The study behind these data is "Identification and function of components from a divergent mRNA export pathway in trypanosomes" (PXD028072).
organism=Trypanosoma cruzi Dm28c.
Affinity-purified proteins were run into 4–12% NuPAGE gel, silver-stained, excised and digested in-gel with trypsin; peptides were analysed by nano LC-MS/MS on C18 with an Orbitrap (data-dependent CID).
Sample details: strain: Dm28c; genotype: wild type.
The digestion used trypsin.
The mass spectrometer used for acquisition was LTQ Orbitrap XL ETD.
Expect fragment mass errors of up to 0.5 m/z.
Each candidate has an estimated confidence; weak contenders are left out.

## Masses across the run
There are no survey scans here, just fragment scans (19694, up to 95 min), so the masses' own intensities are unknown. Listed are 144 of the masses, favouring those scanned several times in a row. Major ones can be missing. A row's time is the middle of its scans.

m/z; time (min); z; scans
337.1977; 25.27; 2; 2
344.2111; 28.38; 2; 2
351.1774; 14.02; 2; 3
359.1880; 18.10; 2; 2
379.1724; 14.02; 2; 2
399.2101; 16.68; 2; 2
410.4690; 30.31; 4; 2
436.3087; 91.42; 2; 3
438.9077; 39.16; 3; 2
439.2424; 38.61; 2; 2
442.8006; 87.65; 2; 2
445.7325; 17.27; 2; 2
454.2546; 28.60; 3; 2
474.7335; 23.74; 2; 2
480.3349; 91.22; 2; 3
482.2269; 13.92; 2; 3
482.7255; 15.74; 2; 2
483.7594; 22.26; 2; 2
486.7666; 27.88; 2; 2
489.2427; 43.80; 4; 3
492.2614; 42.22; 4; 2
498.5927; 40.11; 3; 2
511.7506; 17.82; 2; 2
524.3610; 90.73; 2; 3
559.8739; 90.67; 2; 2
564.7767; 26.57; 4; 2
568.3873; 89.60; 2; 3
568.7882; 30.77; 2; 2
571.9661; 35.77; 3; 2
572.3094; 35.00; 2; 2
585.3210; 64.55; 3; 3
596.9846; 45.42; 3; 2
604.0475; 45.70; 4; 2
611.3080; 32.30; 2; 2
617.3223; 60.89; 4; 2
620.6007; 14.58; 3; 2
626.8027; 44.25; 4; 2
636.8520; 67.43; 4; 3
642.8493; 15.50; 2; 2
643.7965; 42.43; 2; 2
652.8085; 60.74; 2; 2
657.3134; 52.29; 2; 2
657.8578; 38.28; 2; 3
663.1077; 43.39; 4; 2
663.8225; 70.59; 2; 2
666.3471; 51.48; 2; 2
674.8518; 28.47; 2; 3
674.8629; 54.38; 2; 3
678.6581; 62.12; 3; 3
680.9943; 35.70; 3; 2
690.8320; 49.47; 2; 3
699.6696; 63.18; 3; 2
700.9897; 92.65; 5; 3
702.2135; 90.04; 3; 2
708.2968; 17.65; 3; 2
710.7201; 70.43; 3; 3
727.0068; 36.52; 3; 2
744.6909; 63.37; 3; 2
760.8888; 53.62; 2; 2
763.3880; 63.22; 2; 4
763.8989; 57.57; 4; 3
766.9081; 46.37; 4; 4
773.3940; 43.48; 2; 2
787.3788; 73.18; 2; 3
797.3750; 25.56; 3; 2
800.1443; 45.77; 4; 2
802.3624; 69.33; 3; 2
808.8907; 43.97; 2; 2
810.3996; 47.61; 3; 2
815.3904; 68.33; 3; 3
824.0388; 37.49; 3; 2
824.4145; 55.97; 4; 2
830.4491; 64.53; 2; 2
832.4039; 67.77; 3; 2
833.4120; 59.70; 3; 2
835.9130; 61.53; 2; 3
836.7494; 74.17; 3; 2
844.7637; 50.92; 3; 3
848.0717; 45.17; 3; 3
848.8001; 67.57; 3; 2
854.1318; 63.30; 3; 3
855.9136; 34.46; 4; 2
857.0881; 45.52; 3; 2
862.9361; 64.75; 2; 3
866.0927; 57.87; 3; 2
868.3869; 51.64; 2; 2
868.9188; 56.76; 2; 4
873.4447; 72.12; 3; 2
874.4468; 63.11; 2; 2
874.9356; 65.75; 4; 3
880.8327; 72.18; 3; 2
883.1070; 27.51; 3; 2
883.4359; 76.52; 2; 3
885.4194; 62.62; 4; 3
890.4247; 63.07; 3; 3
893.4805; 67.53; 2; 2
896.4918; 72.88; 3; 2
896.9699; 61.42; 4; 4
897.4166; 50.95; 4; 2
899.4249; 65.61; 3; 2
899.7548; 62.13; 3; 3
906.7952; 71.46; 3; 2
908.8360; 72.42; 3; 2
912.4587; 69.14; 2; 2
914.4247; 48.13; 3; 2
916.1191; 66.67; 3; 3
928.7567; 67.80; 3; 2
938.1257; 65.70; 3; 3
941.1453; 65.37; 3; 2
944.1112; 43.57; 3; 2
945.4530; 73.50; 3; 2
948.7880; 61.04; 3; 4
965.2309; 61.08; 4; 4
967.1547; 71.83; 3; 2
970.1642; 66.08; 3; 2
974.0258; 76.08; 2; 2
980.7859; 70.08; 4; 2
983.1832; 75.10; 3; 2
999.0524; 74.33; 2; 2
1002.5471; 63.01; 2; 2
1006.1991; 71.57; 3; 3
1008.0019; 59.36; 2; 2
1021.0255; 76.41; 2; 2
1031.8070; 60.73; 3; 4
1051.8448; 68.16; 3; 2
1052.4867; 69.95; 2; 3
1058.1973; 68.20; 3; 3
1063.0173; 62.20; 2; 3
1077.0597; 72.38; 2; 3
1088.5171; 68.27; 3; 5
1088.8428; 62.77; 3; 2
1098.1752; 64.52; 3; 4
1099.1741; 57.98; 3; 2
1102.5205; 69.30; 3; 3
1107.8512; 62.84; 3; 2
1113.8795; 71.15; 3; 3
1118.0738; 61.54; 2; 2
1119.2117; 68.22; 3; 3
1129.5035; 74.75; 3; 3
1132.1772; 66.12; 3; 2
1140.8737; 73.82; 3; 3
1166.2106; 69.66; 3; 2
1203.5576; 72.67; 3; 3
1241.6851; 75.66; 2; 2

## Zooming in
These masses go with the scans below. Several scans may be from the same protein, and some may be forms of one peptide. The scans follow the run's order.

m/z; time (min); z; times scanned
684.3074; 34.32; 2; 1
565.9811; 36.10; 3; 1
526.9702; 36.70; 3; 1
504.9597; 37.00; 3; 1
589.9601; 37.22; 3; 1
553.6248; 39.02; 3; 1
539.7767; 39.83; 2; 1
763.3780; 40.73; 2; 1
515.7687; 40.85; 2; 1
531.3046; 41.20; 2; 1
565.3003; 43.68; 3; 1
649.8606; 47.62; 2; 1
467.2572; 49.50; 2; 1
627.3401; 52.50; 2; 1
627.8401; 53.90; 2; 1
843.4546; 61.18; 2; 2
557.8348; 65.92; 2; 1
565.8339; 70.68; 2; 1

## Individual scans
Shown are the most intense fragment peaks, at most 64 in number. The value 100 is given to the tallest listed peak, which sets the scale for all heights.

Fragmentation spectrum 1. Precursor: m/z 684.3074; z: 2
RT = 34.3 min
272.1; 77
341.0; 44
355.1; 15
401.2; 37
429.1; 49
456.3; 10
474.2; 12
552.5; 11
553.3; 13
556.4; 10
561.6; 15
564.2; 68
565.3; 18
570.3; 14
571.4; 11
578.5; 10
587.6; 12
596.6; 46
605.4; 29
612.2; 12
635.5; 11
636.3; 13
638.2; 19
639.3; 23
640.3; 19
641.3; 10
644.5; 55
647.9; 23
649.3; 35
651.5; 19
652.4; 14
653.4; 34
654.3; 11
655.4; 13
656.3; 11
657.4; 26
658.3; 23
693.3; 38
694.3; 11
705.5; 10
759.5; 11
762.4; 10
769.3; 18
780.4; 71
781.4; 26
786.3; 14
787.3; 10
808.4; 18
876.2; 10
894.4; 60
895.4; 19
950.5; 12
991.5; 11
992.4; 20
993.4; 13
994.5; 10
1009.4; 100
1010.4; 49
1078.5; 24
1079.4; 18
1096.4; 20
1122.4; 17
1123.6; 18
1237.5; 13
First choice: GTSIDNSEYEPR
Confidence: very strong, 99%
Assignments:
- y2, 272.1
- y3, 401.2
- y4, 564.2
- y5, 693.3
- y6, 780.4
- y7, 894.4
- y8, 1009.4
- y9, 1122.4
- y10^2, 605.4
- b5, 474.2
- b10, 1096.4
- y8-NH3, 992.4
- b5-H2O, 456.3
- b6-H2O, 570.3
- b8-H2O, 786.3
- y4 iso1, 565.3
- y5 iso1, 694.3
- y6 iso1, 781.4
- y7 iso1, 895.4
- y8-NH3 iso1, 993.4
- y8 iso1, 1010.4

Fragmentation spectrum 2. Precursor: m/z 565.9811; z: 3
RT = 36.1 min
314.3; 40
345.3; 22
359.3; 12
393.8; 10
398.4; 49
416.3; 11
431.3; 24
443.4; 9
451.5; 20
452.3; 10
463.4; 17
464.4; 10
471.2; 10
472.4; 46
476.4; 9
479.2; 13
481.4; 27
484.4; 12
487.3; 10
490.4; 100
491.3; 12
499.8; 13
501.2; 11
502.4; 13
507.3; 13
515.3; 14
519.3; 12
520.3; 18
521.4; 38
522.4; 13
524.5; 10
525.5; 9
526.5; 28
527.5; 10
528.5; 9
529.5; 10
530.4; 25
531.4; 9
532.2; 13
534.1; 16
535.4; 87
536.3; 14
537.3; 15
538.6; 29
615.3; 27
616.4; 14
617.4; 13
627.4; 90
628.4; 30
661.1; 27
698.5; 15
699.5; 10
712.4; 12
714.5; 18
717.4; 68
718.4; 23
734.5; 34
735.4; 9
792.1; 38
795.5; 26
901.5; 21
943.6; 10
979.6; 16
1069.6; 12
First choice: VAAHQPLPSPAPVAAGGR
Confidence: strong, 90%
Assignments:
- y5, 431.3
- y6, 530.4
- y7, 627.4
- y7^2, 314.3
- y8, 698.5
- y9, 795.5
- y9^2, 398.4
- y11, 979.6
- y11^2, 490.4
- b5, 507.3
- b7, 717.4
- b7^2, 359.3
- b9, 901.5
- b9^2, 451.5
- b10^2, 499.8
- b11, 1069.6
- b11^2, 535.4
- b11-H2O^2, 526.5
- y6 iso1, 531.4
- y7 iso1, 628.4
- b7 iso1, 718.4

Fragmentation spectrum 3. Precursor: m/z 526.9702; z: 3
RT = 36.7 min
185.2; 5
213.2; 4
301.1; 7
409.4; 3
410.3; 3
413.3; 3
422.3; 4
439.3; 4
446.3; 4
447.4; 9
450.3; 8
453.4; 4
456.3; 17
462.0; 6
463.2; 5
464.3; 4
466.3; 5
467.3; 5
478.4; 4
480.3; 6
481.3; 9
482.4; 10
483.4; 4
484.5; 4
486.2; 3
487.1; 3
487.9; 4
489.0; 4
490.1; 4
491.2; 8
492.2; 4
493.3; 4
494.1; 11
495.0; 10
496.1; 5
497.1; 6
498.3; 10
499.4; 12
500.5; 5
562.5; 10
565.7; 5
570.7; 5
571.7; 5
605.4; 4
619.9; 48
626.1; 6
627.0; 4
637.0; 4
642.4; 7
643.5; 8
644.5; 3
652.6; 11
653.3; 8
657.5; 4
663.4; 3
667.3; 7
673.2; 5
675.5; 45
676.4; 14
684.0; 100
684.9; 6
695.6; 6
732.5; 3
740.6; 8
First choice: VLQDNRPVSAVVPGK
Confidence: very strong, 99%
Assignments:
- y3, 301.1
- y5, 499.4
- y7, 657.5
- y11^2, 562.5
- y12^2, 619.9
- y13^2, 684.0
- y14^3, 494.1
- b2, 213.2
- b4, 456.3
- y5-H2O, 481.3
- y5-NH3, 482.4
- a2, 185.2
- y5-NH3 iso1, 483.4
- y5 iso1, 500.5

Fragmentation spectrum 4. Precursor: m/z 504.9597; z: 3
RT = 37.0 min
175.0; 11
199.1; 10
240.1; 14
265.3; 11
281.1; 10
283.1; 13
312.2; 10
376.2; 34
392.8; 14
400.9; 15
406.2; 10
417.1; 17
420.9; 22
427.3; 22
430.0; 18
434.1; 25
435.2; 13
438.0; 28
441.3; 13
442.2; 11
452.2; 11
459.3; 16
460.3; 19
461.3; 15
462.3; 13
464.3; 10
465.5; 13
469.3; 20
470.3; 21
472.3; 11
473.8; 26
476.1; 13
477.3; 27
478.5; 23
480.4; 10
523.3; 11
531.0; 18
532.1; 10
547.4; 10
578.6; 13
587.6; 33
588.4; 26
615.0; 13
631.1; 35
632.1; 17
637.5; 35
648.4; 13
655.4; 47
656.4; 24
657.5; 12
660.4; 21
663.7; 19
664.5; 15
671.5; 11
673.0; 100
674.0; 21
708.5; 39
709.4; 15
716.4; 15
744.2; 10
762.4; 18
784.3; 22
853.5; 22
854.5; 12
First choice: PAAVIAHPTPALAQR
Confidence: very strong, 99%
Assignments:
- y1, 175.0
- y6, 655.4
- y8, 853.5
- y8^2, 427.3
- y11^2, 587.6
- y12^2, 637.5
- y13^2, 673.0
- y14^2, 708.5
- b3, 240.1
- b5, 452.2
- b6, 523.3
- b7, 660.4
- b9^2, 430.0
- y4-H2O or b10-H2O^2, 469.3
- y6 iso1, 656.4
- y8 iso1, 854.5

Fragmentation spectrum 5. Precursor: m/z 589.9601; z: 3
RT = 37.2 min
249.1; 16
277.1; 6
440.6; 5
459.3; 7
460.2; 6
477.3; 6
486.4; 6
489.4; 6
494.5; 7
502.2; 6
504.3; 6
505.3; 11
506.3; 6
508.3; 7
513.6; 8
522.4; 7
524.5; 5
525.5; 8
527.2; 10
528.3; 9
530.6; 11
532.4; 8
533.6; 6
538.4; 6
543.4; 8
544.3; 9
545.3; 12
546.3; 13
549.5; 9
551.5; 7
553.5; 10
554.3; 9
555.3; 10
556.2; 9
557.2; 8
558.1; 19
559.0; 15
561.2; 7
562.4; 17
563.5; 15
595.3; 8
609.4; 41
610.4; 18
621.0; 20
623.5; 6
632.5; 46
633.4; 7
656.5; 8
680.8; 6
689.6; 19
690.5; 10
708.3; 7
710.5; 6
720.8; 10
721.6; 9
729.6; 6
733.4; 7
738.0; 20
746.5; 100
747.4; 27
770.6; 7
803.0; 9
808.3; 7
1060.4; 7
First choice: YLNNPNTNEVPLDHK
Confidence: very strong, 99%
Assignments:
- y5, 609.4
- y6, 708.3
- y9^2, 527.2
- y11^2, 632.5
- y12^2, 689.6
- y13^2, 746.5
- b2, 277.1
- b4, 505.3
- b9, 1060.4
- a2, 249.1
- y5 iso1, 610.4

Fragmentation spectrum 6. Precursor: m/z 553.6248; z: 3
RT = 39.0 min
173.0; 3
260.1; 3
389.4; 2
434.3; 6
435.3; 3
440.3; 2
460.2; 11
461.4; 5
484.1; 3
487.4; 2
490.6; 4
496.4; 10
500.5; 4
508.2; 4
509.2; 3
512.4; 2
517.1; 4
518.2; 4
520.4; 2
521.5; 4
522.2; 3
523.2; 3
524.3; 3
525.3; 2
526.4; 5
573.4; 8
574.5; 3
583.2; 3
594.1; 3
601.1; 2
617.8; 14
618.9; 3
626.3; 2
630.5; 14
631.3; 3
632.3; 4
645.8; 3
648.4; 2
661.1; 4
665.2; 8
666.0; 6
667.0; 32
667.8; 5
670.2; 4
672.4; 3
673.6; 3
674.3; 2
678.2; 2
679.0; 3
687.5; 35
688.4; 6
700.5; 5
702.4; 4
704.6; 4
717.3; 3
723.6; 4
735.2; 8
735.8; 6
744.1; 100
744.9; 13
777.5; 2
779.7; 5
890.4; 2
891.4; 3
First choice: TALNGKEENEIAELK
Confidence: very strong, 99%
Assignments:
- y2, 260.1
- y3, 389.4
- y4, 460.2
- y5, 573.4
- y6, 702.4
- y11^2, 630.5
- y12^2, 687.5
- y13^2, 744.1
- y13^3, 496.4
- b2, 173.0
- y4 iso1, 461.4
- y5 iso1, 574.5

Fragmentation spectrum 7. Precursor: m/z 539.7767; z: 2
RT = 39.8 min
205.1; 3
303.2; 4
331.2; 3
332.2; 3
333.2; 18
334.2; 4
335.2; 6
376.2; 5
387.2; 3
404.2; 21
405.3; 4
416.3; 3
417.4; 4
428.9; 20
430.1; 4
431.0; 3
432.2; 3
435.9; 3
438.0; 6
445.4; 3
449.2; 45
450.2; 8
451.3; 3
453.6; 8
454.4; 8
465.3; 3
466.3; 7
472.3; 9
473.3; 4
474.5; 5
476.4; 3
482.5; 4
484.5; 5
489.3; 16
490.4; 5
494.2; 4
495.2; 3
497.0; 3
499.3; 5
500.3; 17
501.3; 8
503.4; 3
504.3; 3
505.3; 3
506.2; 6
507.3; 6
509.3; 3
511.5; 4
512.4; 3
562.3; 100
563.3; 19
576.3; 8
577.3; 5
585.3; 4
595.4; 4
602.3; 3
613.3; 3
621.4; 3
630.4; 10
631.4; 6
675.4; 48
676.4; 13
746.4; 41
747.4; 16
First choice: FGQAIINC(cam)R
Confidence: very strong, 99%
Assignments:
- y2, 335.2
- y3, 449.2
- y4, 562.3
- y5, 675.4
- y6, 746.4
- b2, 205.1
- b3, 333.2
- b4, 404.2
- b6, 630.4
- y3-NH3, 432.2
- b4-NH3, 387.2
- b5-H2O, 499.3
- b5-NH3, 500.3
- b6-NH3, 613.3
- a5, 489.3
- b4 iso1, 405.3
- y3 iso1, 450.2
- y4 iso1, 563.3
- y5 iso1, 676.4
- y6 iso1, 747.4

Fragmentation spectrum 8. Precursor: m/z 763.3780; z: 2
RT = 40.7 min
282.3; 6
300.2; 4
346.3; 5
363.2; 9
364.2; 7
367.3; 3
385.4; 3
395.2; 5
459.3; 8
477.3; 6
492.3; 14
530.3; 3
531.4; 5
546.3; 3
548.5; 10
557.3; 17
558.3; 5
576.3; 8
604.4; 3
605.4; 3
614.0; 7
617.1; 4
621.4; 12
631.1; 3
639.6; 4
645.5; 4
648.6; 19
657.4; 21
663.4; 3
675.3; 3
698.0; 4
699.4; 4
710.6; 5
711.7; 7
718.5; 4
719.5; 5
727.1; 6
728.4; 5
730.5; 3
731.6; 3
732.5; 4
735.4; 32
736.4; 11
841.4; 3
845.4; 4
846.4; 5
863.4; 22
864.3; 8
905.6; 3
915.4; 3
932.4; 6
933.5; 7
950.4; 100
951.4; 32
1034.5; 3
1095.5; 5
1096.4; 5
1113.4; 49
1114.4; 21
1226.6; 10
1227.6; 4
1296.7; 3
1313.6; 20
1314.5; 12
First choice: LVSLYSQNEETSR
Confidence: very strong, 99%
Assignments:
- y3, 363.2
- y4, 492.3
- y5, 621.4
- y6, 735.4
- y7, 863.4
- y8, 950.4
- y9, 1113.4
- y9^2, 557.3
- y10, 1226.6
- y10^2, 614.0
- y11, 1313.6
- y11^2, 657.4
- b3, 300.2
- b5, 576.3
- b6, 663.4
- b8, 905.6
- b9, 1034.5
- y3-NH3, 346.3
- y7-H2O, 845.4
- y7-NH3, 846.4
- y8-H2O, 932.4
- y8-NH3, 933.5
- y9-H2O, 1095.5
- y11-NH3, 1296.7
- y11-H2O^2, 648.6
- b3-H2O, 282.3
- b4-H2O, 395.2
- b6-H2O, 645.5
- y9-H2O^2 or a5, 548.5
- y6 iso1, 736.4
- y7 iso1, 864.3
- y8 iso1, 951.4
- y9 iso1, 1114.4
- y10 iso1, 1227.6
- y11 iso1, 1314.5

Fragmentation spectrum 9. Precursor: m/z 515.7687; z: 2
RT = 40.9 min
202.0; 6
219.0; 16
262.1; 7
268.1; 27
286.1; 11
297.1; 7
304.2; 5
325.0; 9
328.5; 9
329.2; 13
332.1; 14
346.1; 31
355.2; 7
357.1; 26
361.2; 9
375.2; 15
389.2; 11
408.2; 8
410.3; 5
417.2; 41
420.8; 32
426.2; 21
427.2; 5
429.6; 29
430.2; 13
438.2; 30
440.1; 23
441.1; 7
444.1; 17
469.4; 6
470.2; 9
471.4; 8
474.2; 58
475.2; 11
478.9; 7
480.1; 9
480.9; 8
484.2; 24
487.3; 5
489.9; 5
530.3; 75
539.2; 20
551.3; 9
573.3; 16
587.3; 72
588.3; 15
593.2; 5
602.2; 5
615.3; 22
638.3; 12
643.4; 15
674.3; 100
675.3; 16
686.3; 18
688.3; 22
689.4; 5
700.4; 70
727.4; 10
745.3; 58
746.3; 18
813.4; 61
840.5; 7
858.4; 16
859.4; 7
First choice: ATIASPEWR
Confidence: very strong, 98%
Assignments:
- y2, 361.2
- y4, 587.3
- y5, 674.3
- y6, 745.3
- y7, 858.4
- b3, 286.1
- b4, 357.1
- b5, 444.1
- y7-H2O, 840.5
- b3-H2O, 268.1
- b5-H2O, 426.2
- b5-H2O iso1, 427.2
- y4 iso1, 588.3
- y5 iso1, 675.3
- y6 iso1, 746.3
- y7 iso1, 859.4

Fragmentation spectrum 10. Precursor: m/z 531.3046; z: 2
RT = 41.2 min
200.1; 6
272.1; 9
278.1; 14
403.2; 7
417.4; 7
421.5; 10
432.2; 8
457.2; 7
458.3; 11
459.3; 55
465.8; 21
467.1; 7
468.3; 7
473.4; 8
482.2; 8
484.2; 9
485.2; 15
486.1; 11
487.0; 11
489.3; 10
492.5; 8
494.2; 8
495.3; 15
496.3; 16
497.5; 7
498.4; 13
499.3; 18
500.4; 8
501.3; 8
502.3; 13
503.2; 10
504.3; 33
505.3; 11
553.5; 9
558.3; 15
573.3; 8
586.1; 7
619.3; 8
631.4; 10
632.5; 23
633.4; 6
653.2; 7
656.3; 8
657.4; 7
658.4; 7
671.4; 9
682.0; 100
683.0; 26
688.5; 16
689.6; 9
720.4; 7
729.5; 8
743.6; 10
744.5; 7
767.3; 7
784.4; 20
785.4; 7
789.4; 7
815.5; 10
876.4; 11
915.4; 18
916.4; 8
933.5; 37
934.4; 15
First choice: KGSGIDLIMK
Confidence: very strong, 99%
Assignments:
- y2, 278.1
- y4, 504.3
- y5, 619.3
- y7, 789.4
- y8, 876.4
- y9, 933.5
- y9^2, 467.1
- b6, 558.3
- b7, 671.4
- b8, 784.4
- b9, 915.4
- b8-NH3, 767.3
- b9^2 or y9-H2O^2, 458.3
- y4 iso1, 505.3
- b8 iso1, 785.4
- y9 iso1, 934.4

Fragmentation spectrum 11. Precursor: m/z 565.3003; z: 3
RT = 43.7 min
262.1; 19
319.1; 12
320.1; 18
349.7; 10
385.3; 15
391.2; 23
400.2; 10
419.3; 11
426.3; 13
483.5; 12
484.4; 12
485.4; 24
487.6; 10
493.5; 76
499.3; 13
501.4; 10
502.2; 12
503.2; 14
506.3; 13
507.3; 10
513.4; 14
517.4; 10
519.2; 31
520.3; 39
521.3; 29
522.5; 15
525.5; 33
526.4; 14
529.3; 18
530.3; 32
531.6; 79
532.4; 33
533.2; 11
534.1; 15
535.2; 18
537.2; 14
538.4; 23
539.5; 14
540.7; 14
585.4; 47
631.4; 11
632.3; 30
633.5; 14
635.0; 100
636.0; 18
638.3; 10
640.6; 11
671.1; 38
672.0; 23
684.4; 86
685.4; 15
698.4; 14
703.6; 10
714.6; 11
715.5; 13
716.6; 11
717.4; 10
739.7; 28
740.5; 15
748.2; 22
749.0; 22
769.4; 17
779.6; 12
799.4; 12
First choice: TPQVVAESLHLQESR
Confidence: very strong, 99%
Assignments:
- y2, 262.1
- y3, 391.2
- y4, 519.2
- y5, 632.3
- y6, 769.4
- y8^2, 485.4
- y10^2, 585.4
- y11^2, 635.0
- y12^2, 684.4
- b4, 426.3
- y4-NH3, 502.2
- b10^2 or y14^3, 531.6
- y5 iso1, 633.5

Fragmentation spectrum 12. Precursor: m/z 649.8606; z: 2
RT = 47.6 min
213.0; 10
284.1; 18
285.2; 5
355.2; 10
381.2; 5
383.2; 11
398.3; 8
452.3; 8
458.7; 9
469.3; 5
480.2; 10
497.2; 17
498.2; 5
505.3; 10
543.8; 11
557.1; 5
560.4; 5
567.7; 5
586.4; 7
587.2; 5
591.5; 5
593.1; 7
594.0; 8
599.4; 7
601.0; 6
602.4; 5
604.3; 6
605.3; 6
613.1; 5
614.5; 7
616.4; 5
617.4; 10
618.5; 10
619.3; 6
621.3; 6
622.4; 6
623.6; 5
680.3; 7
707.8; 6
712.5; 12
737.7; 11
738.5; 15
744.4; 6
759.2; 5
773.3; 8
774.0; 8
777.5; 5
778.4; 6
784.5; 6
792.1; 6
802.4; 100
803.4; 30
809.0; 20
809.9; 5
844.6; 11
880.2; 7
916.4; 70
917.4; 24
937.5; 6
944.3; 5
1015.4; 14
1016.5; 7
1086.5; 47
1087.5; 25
First choice: IVAVNPAEMVQK
Confidence: very strong, 99%
Assignments:
- y4, 505.3
- y7, 802.4
- y8, 916.4
- y8^2, 458.7
- y9, 1015.4
- y10, 1086.5
- y10^2, 543.8
- b2, 213.0
- b3, 284.1
- b4, 383.2
- b5, 497.2
- b5-NH3, 480.2
- a4, 355.2
- a5, 469.3
- b5 iso1, 498.2
- y7 iso1, 803.4
- y8 iso1, 917.4
- y9 iso1, 1016.5
- y10 iso1, 1087.5

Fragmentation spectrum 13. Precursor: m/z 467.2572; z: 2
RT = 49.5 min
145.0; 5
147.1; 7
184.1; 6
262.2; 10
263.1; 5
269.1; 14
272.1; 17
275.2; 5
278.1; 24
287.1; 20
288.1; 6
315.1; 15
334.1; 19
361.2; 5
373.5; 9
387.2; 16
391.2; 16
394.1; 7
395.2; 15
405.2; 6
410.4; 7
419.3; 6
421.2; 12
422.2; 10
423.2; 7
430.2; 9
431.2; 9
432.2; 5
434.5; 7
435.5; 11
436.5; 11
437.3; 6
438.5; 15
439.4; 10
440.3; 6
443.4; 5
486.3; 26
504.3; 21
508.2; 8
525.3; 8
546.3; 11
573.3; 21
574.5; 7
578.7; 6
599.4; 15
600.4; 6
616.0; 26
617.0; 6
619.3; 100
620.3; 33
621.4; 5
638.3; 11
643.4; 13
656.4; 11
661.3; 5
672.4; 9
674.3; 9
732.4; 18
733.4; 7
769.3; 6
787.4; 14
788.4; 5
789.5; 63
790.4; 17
Against scan 10, the neutral mass is about 128.09 Da lighter. Shared peaks include that scan's y2, y4, y5 and y7. Moved by the same mass: that scan's b6 to 430.2 (b5 here), b8 to 656.4 (b7 here), b9 to 787.4 (b8 here).
First choice: GSGIDLIMK
Confidence: very strong, 99%
Assignments:
- y1, 147.1
- y2, 278.1
- y3, 391.2
- y4, 504.3
- y5, 619.3
- y6, 732.4
- y7, 789.5
- y7^2, 395.2
- b2, 145.0
- b4, 315.1
- b5, 430.2
- b7, 656.4
- b8, 787.4
- b3-H2O, 184.1
- b6-H2O, 525.3
- b7-H2O, 638.3
- b8-H2O, 769.3
- a4, 287.1
- y5 iso1, 620.3
- y6 iso1, 733.4
- b8 iso1, 788.4
- y7 iso1, 790.4

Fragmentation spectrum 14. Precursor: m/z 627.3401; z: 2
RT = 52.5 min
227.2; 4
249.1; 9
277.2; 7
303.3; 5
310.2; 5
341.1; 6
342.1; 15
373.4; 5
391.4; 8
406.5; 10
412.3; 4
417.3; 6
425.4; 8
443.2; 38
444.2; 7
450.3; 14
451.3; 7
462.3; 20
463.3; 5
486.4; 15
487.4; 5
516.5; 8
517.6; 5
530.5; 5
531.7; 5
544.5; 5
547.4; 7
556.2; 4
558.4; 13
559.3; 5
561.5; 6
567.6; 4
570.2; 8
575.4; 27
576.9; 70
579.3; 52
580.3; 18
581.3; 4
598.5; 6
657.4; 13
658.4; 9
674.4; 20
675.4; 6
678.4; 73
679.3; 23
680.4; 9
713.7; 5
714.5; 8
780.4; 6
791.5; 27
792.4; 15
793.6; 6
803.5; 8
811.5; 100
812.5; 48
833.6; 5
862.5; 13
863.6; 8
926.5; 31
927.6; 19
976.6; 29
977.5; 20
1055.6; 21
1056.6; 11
First choice: TPEDPVELVVR
Confidence: strong, 95%
Assignments:
- y3, 373.4
- y4, 486.4
- y6, 714.5
- y7, 811.5
- y7^2, 406.5
- y8, 926.5
- y9, 1055.6
- y10^2, 576.9
- b4, 443.2
- y5-NH3, 598.5
- b3-H2O, 310.2
- b4 iso1, 444.2
- y4 iso1, 487.4
- y7 iso1, 812.5
- y8 iso1, 927.6
- y9 iso1, 1056.6

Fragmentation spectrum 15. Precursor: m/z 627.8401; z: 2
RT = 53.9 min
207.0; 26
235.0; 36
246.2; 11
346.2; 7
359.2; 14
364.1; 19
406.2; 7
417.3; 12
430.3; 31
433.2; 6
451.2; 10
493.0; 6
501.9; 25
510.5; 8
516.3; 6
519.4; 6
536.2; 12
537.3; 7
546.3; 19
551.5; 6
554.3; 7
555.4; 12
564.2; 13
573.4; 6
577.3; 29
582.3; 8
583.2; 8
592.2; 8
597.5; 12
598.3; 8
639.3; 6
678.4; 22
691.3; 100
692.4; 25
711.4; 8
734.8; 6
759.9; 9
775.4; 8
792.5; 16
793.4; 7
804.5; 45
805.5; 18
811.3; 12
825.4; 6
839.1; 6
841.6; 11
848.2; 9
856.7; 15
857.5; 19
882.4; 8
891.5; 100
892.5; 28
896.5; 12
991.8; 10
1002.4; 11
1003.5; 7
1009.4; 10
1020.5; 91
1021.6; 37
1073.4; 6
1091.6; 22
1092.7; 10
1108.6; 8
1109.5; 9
First choice: YAESLNFAIVK
Confidence: very strong, 99%
Assignments:
- y2, 246.2
- y3, 359.2
- y4, 430.3
- y5, 577.3
- y6, 691.3
- y7, 804.5
- y8, 891.5
- y9, 1020.5
- y10, 1091.6
- b2, 235.0
- b3, 364.1
- b4, 451.2
- b5, 564.2
- b6, 678.4
- b7, 825.4
- b9, 1009.4
- b10, 1108.6
- b4-H2O, 433.2
- a2, 207.0
- a5, 536.2
- y10^2 or b5-H2O, 546.3
- y6 iso1, 692.4
- y7 iso1, 805.5
- y8 iso1, 892.5
- y9 iso1, 1021.6
- y10 iso1, 1092.7

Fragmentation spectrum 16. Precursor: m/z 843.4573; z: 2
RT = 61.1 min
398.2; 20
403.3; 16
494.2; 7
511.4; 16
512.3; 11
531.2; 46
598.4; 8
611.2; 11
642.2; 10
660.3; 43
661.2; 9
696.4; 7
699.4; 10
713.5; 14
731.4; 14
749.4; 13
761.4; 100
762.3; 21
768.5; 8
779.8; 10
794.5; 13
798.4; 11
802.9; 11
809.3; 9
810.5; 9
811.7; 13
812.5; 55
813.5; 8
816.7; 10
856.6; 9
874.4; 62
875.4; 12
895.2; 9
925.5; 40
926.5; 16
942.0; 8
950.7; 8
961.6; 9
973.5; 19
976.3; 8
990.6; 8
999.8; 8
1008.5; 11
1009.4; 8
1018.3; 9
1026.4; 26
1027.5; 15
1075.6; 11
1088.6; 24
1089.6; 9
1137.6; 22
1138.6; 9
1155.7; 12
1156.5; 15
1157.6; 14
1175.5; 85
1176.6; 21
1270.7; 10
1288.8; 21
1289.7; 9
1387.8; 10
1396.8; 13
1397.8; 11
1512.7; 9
First choice: AVQVISDVLTEQLDR
Confidence: very strong, 99%
Assignments:
- y3, 403.3
- y4, 531.2
- y5, 660.3
- y6, 761.4
- y7, 874.4
- y8, 973.5
- y9, 1088.6
- y10, 1175.5
- y11, 1288.8
- y12, 1387.8
- b4, 398.2
- b5, 511.4
- b6, 598.4
- b7, 713.5
- b8, 812.5
- b9, 925.5
- b10, 1026.4
- b11, 1155.7
- b13, 1396.8
- b5-NH3, 494.2
- b7-NH3, 696.4
- b8-H2O, 794.5
- b10-H2O, 1008.5
- b11-H2O, 1137.6
- y5 iso1, 661.2
- y6 iso1, 762.3
- b8 iso1, 813.5
- y7 iso1, 875.4
- b9 iso1, 926.5
- b10-H2O iso1, 1009.4
- b10 iso1, 1027.5
- y9 iso1, 1089.6
- y10 iso1, 1176.6
- y11 iso1, 1289.7
- b13 iso1, 1397.8

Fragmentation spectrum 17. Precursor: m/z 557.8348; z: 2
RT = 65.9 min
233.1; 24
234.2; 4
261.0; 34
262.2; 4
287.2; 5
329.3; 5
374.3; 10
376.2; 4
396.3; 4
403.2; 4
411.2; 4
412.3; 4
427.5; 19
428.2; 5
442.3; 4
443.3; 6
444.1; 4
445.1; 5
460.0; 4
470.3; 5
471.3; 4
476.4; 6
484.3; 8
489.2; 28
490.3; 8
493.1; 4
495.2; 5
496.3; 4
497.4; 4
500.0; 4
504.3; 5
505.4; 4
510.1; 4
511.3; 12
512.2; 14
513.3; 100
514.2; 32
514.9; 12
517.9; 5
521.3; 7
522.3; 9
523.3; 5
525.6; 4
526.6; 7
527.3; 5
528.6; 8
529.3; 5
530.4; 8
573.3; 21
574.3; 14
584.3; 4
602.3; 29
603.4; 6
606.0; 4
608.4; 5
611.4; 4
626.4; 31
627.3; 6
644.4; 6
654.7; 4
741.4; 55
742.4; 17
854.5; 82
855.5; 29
First choice: FLLDLPQLR
Confidence: strong, 95%
Assignments:
- y4, 513.3
- y5, 626.4
- y6, 741.4
- y7, 854.5
- b2, 261.0
- b3, 374.3
- b4, 489.2
- b5, 602.3
- b5-H2O, 584.3
- a2, 233.1
- b4 iso1, 490.3
- y4 iso1, 514.2
- b5 iso1, 603.4
- y5 iso1, 627.3
- y6 iso1, 742.4
- y7 iso1, 855.5

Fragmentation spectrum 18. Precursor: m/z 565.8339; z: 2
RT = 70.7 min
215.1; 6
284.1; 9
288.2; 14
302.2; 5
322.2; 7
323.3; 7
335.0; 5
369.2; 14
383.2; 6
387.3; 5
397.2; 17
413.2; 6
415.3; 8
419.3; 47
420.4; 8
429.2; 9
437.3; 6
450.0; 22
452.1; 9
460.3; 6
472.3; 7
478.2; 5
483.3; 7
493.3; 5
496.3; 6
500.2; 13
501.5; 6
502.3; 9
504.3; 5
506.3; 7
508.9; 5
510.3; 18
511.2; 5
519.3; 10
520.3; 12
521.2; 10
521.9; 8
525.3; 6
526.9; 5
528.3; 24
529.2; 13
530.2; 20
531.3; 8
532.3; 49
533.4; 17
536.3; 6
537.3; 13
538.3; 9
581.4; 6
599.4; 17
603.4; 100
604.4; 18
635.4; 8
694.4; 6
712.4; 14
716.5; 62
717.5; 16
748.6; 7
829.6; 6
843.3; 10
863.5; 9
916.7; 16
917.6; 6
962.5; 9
First choice: VDSLLALMLR
Confidence: very strong, 99%
Assignments:
- y2, 288.2
- y3, 419.3
- y4, 532.3
- y5, 603.4
- y6, 716.5
- y7, 829.6
- y8, 916.7
- b2, 215.1
- b3, 302.2
- b5, 528.3
- b6, 599.4
- b7, 712.4
- b3-H2O, 284.1
- b4-H2O, 397.2
- b5-H2O, 510.3
- b6-H2O, 581.4
- b7-H2O, 694.4
- a4, 387.3
- b4 or y7^2, 415.3
- y3 iso1, 420.4
- b5-H2O iso1, 511.2
- y4 iso1, 533.4
- y5 iso1, 604.4
- y6 iso1, 717.5
- y8 iso1, 917.6

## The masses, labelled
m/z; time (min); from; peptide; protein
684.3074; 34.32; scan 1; GTSIDNSEYEPR; Uncharacterized protein (V5ARI9)
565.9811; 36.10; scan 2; VAAHQPLPSPAPVAAGGR; U-box domain protein (V5DLG6)
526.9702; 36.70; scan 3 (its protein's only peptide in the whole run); VLQDNRPVSAVVPGK; Uncharacterized protein (V5BG05) (rests on one peptide)
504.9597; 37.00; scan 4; PAAVIAHPTPALAQR; MSP domain-containing protein (V5AYR4)
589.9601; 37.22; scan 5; YLNNPNTNEVPLDHK; U-box domain protein (V5DLG6)
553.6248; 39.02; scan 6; TALNGKEENEIAELK; Glycosomal membrane protein (V5D8S7)
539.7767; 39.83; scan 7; FGQAIINC(cam)R; Glycosomal membrane protein (V5D8S7)
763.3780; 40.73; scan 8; LVSLYSQNEETSR; Glycosomal membrane protein (V5D8S7)
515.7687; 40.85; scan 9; ATIASPEWR; Glycosomal membrane protein (V5D8S7)
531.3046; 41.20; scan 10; KGSGIDLIMK; Glycosomal membrane protein (V5D8S7)
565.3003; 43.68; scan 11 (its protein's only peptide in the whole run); TPQVVAESLHLQESR; Putative ADP-ribosylation factor-like protein (A0A2V2VN33) (rests on one peptide)
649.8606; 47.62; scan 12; IVAVNPAEMVQK; Uncharacterized protein (V5ARI9)
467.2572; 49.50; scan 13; GSGIDLIMK; Glycosomal membrane protein (V5D8S7)
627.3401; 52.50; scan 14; TPEDPVELVVR; Uncharacterized protein (V5ARI9)
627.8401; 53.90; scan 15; YAESLNFAIVK; Glycosomal membrane protein (V5D8S7)
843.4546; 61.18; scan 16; AVQVISDVLTEQLDR; U-box domain protein (V5DLG6)
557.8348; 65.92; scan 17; FLLDLPQLR; MSP domain-containing protein (V5AYR4)
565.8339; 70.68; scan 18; VDSLLALMLR; U-box domain protein (V5DLG6)

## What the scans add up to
- Scans 1, 12 and 14: 3 peptides of Uncharacterized protein (TCDM_08786, V5ARI9). These scans cover residues 260-271, 407-417 and 437-448 of its 587 residues.
- Scans 2, 5, 16 and 18: 4 peptides of U-box domain protein (TCDM_03040, V5DLG6). These scans cover residues 60-74, 210-219, 222-236 and 457-474 of its 605 residues.
- Scans 4 and 17: 2 peptides of MSP domain-containing protein (TCDM_05502, V5AYR4). These scans cover residues 79-87 and 292-306 of its 350 residues.
- Scans 6, 7, 8, 9, 10, 13 and 15: 7 peptides of Glycosomal membrane protein (TCDM_08155, V5D8S7). These scans cover residues 21-30, 38-50, 55-63, 71-81, 153-161 and 238-252 of its 258 residues.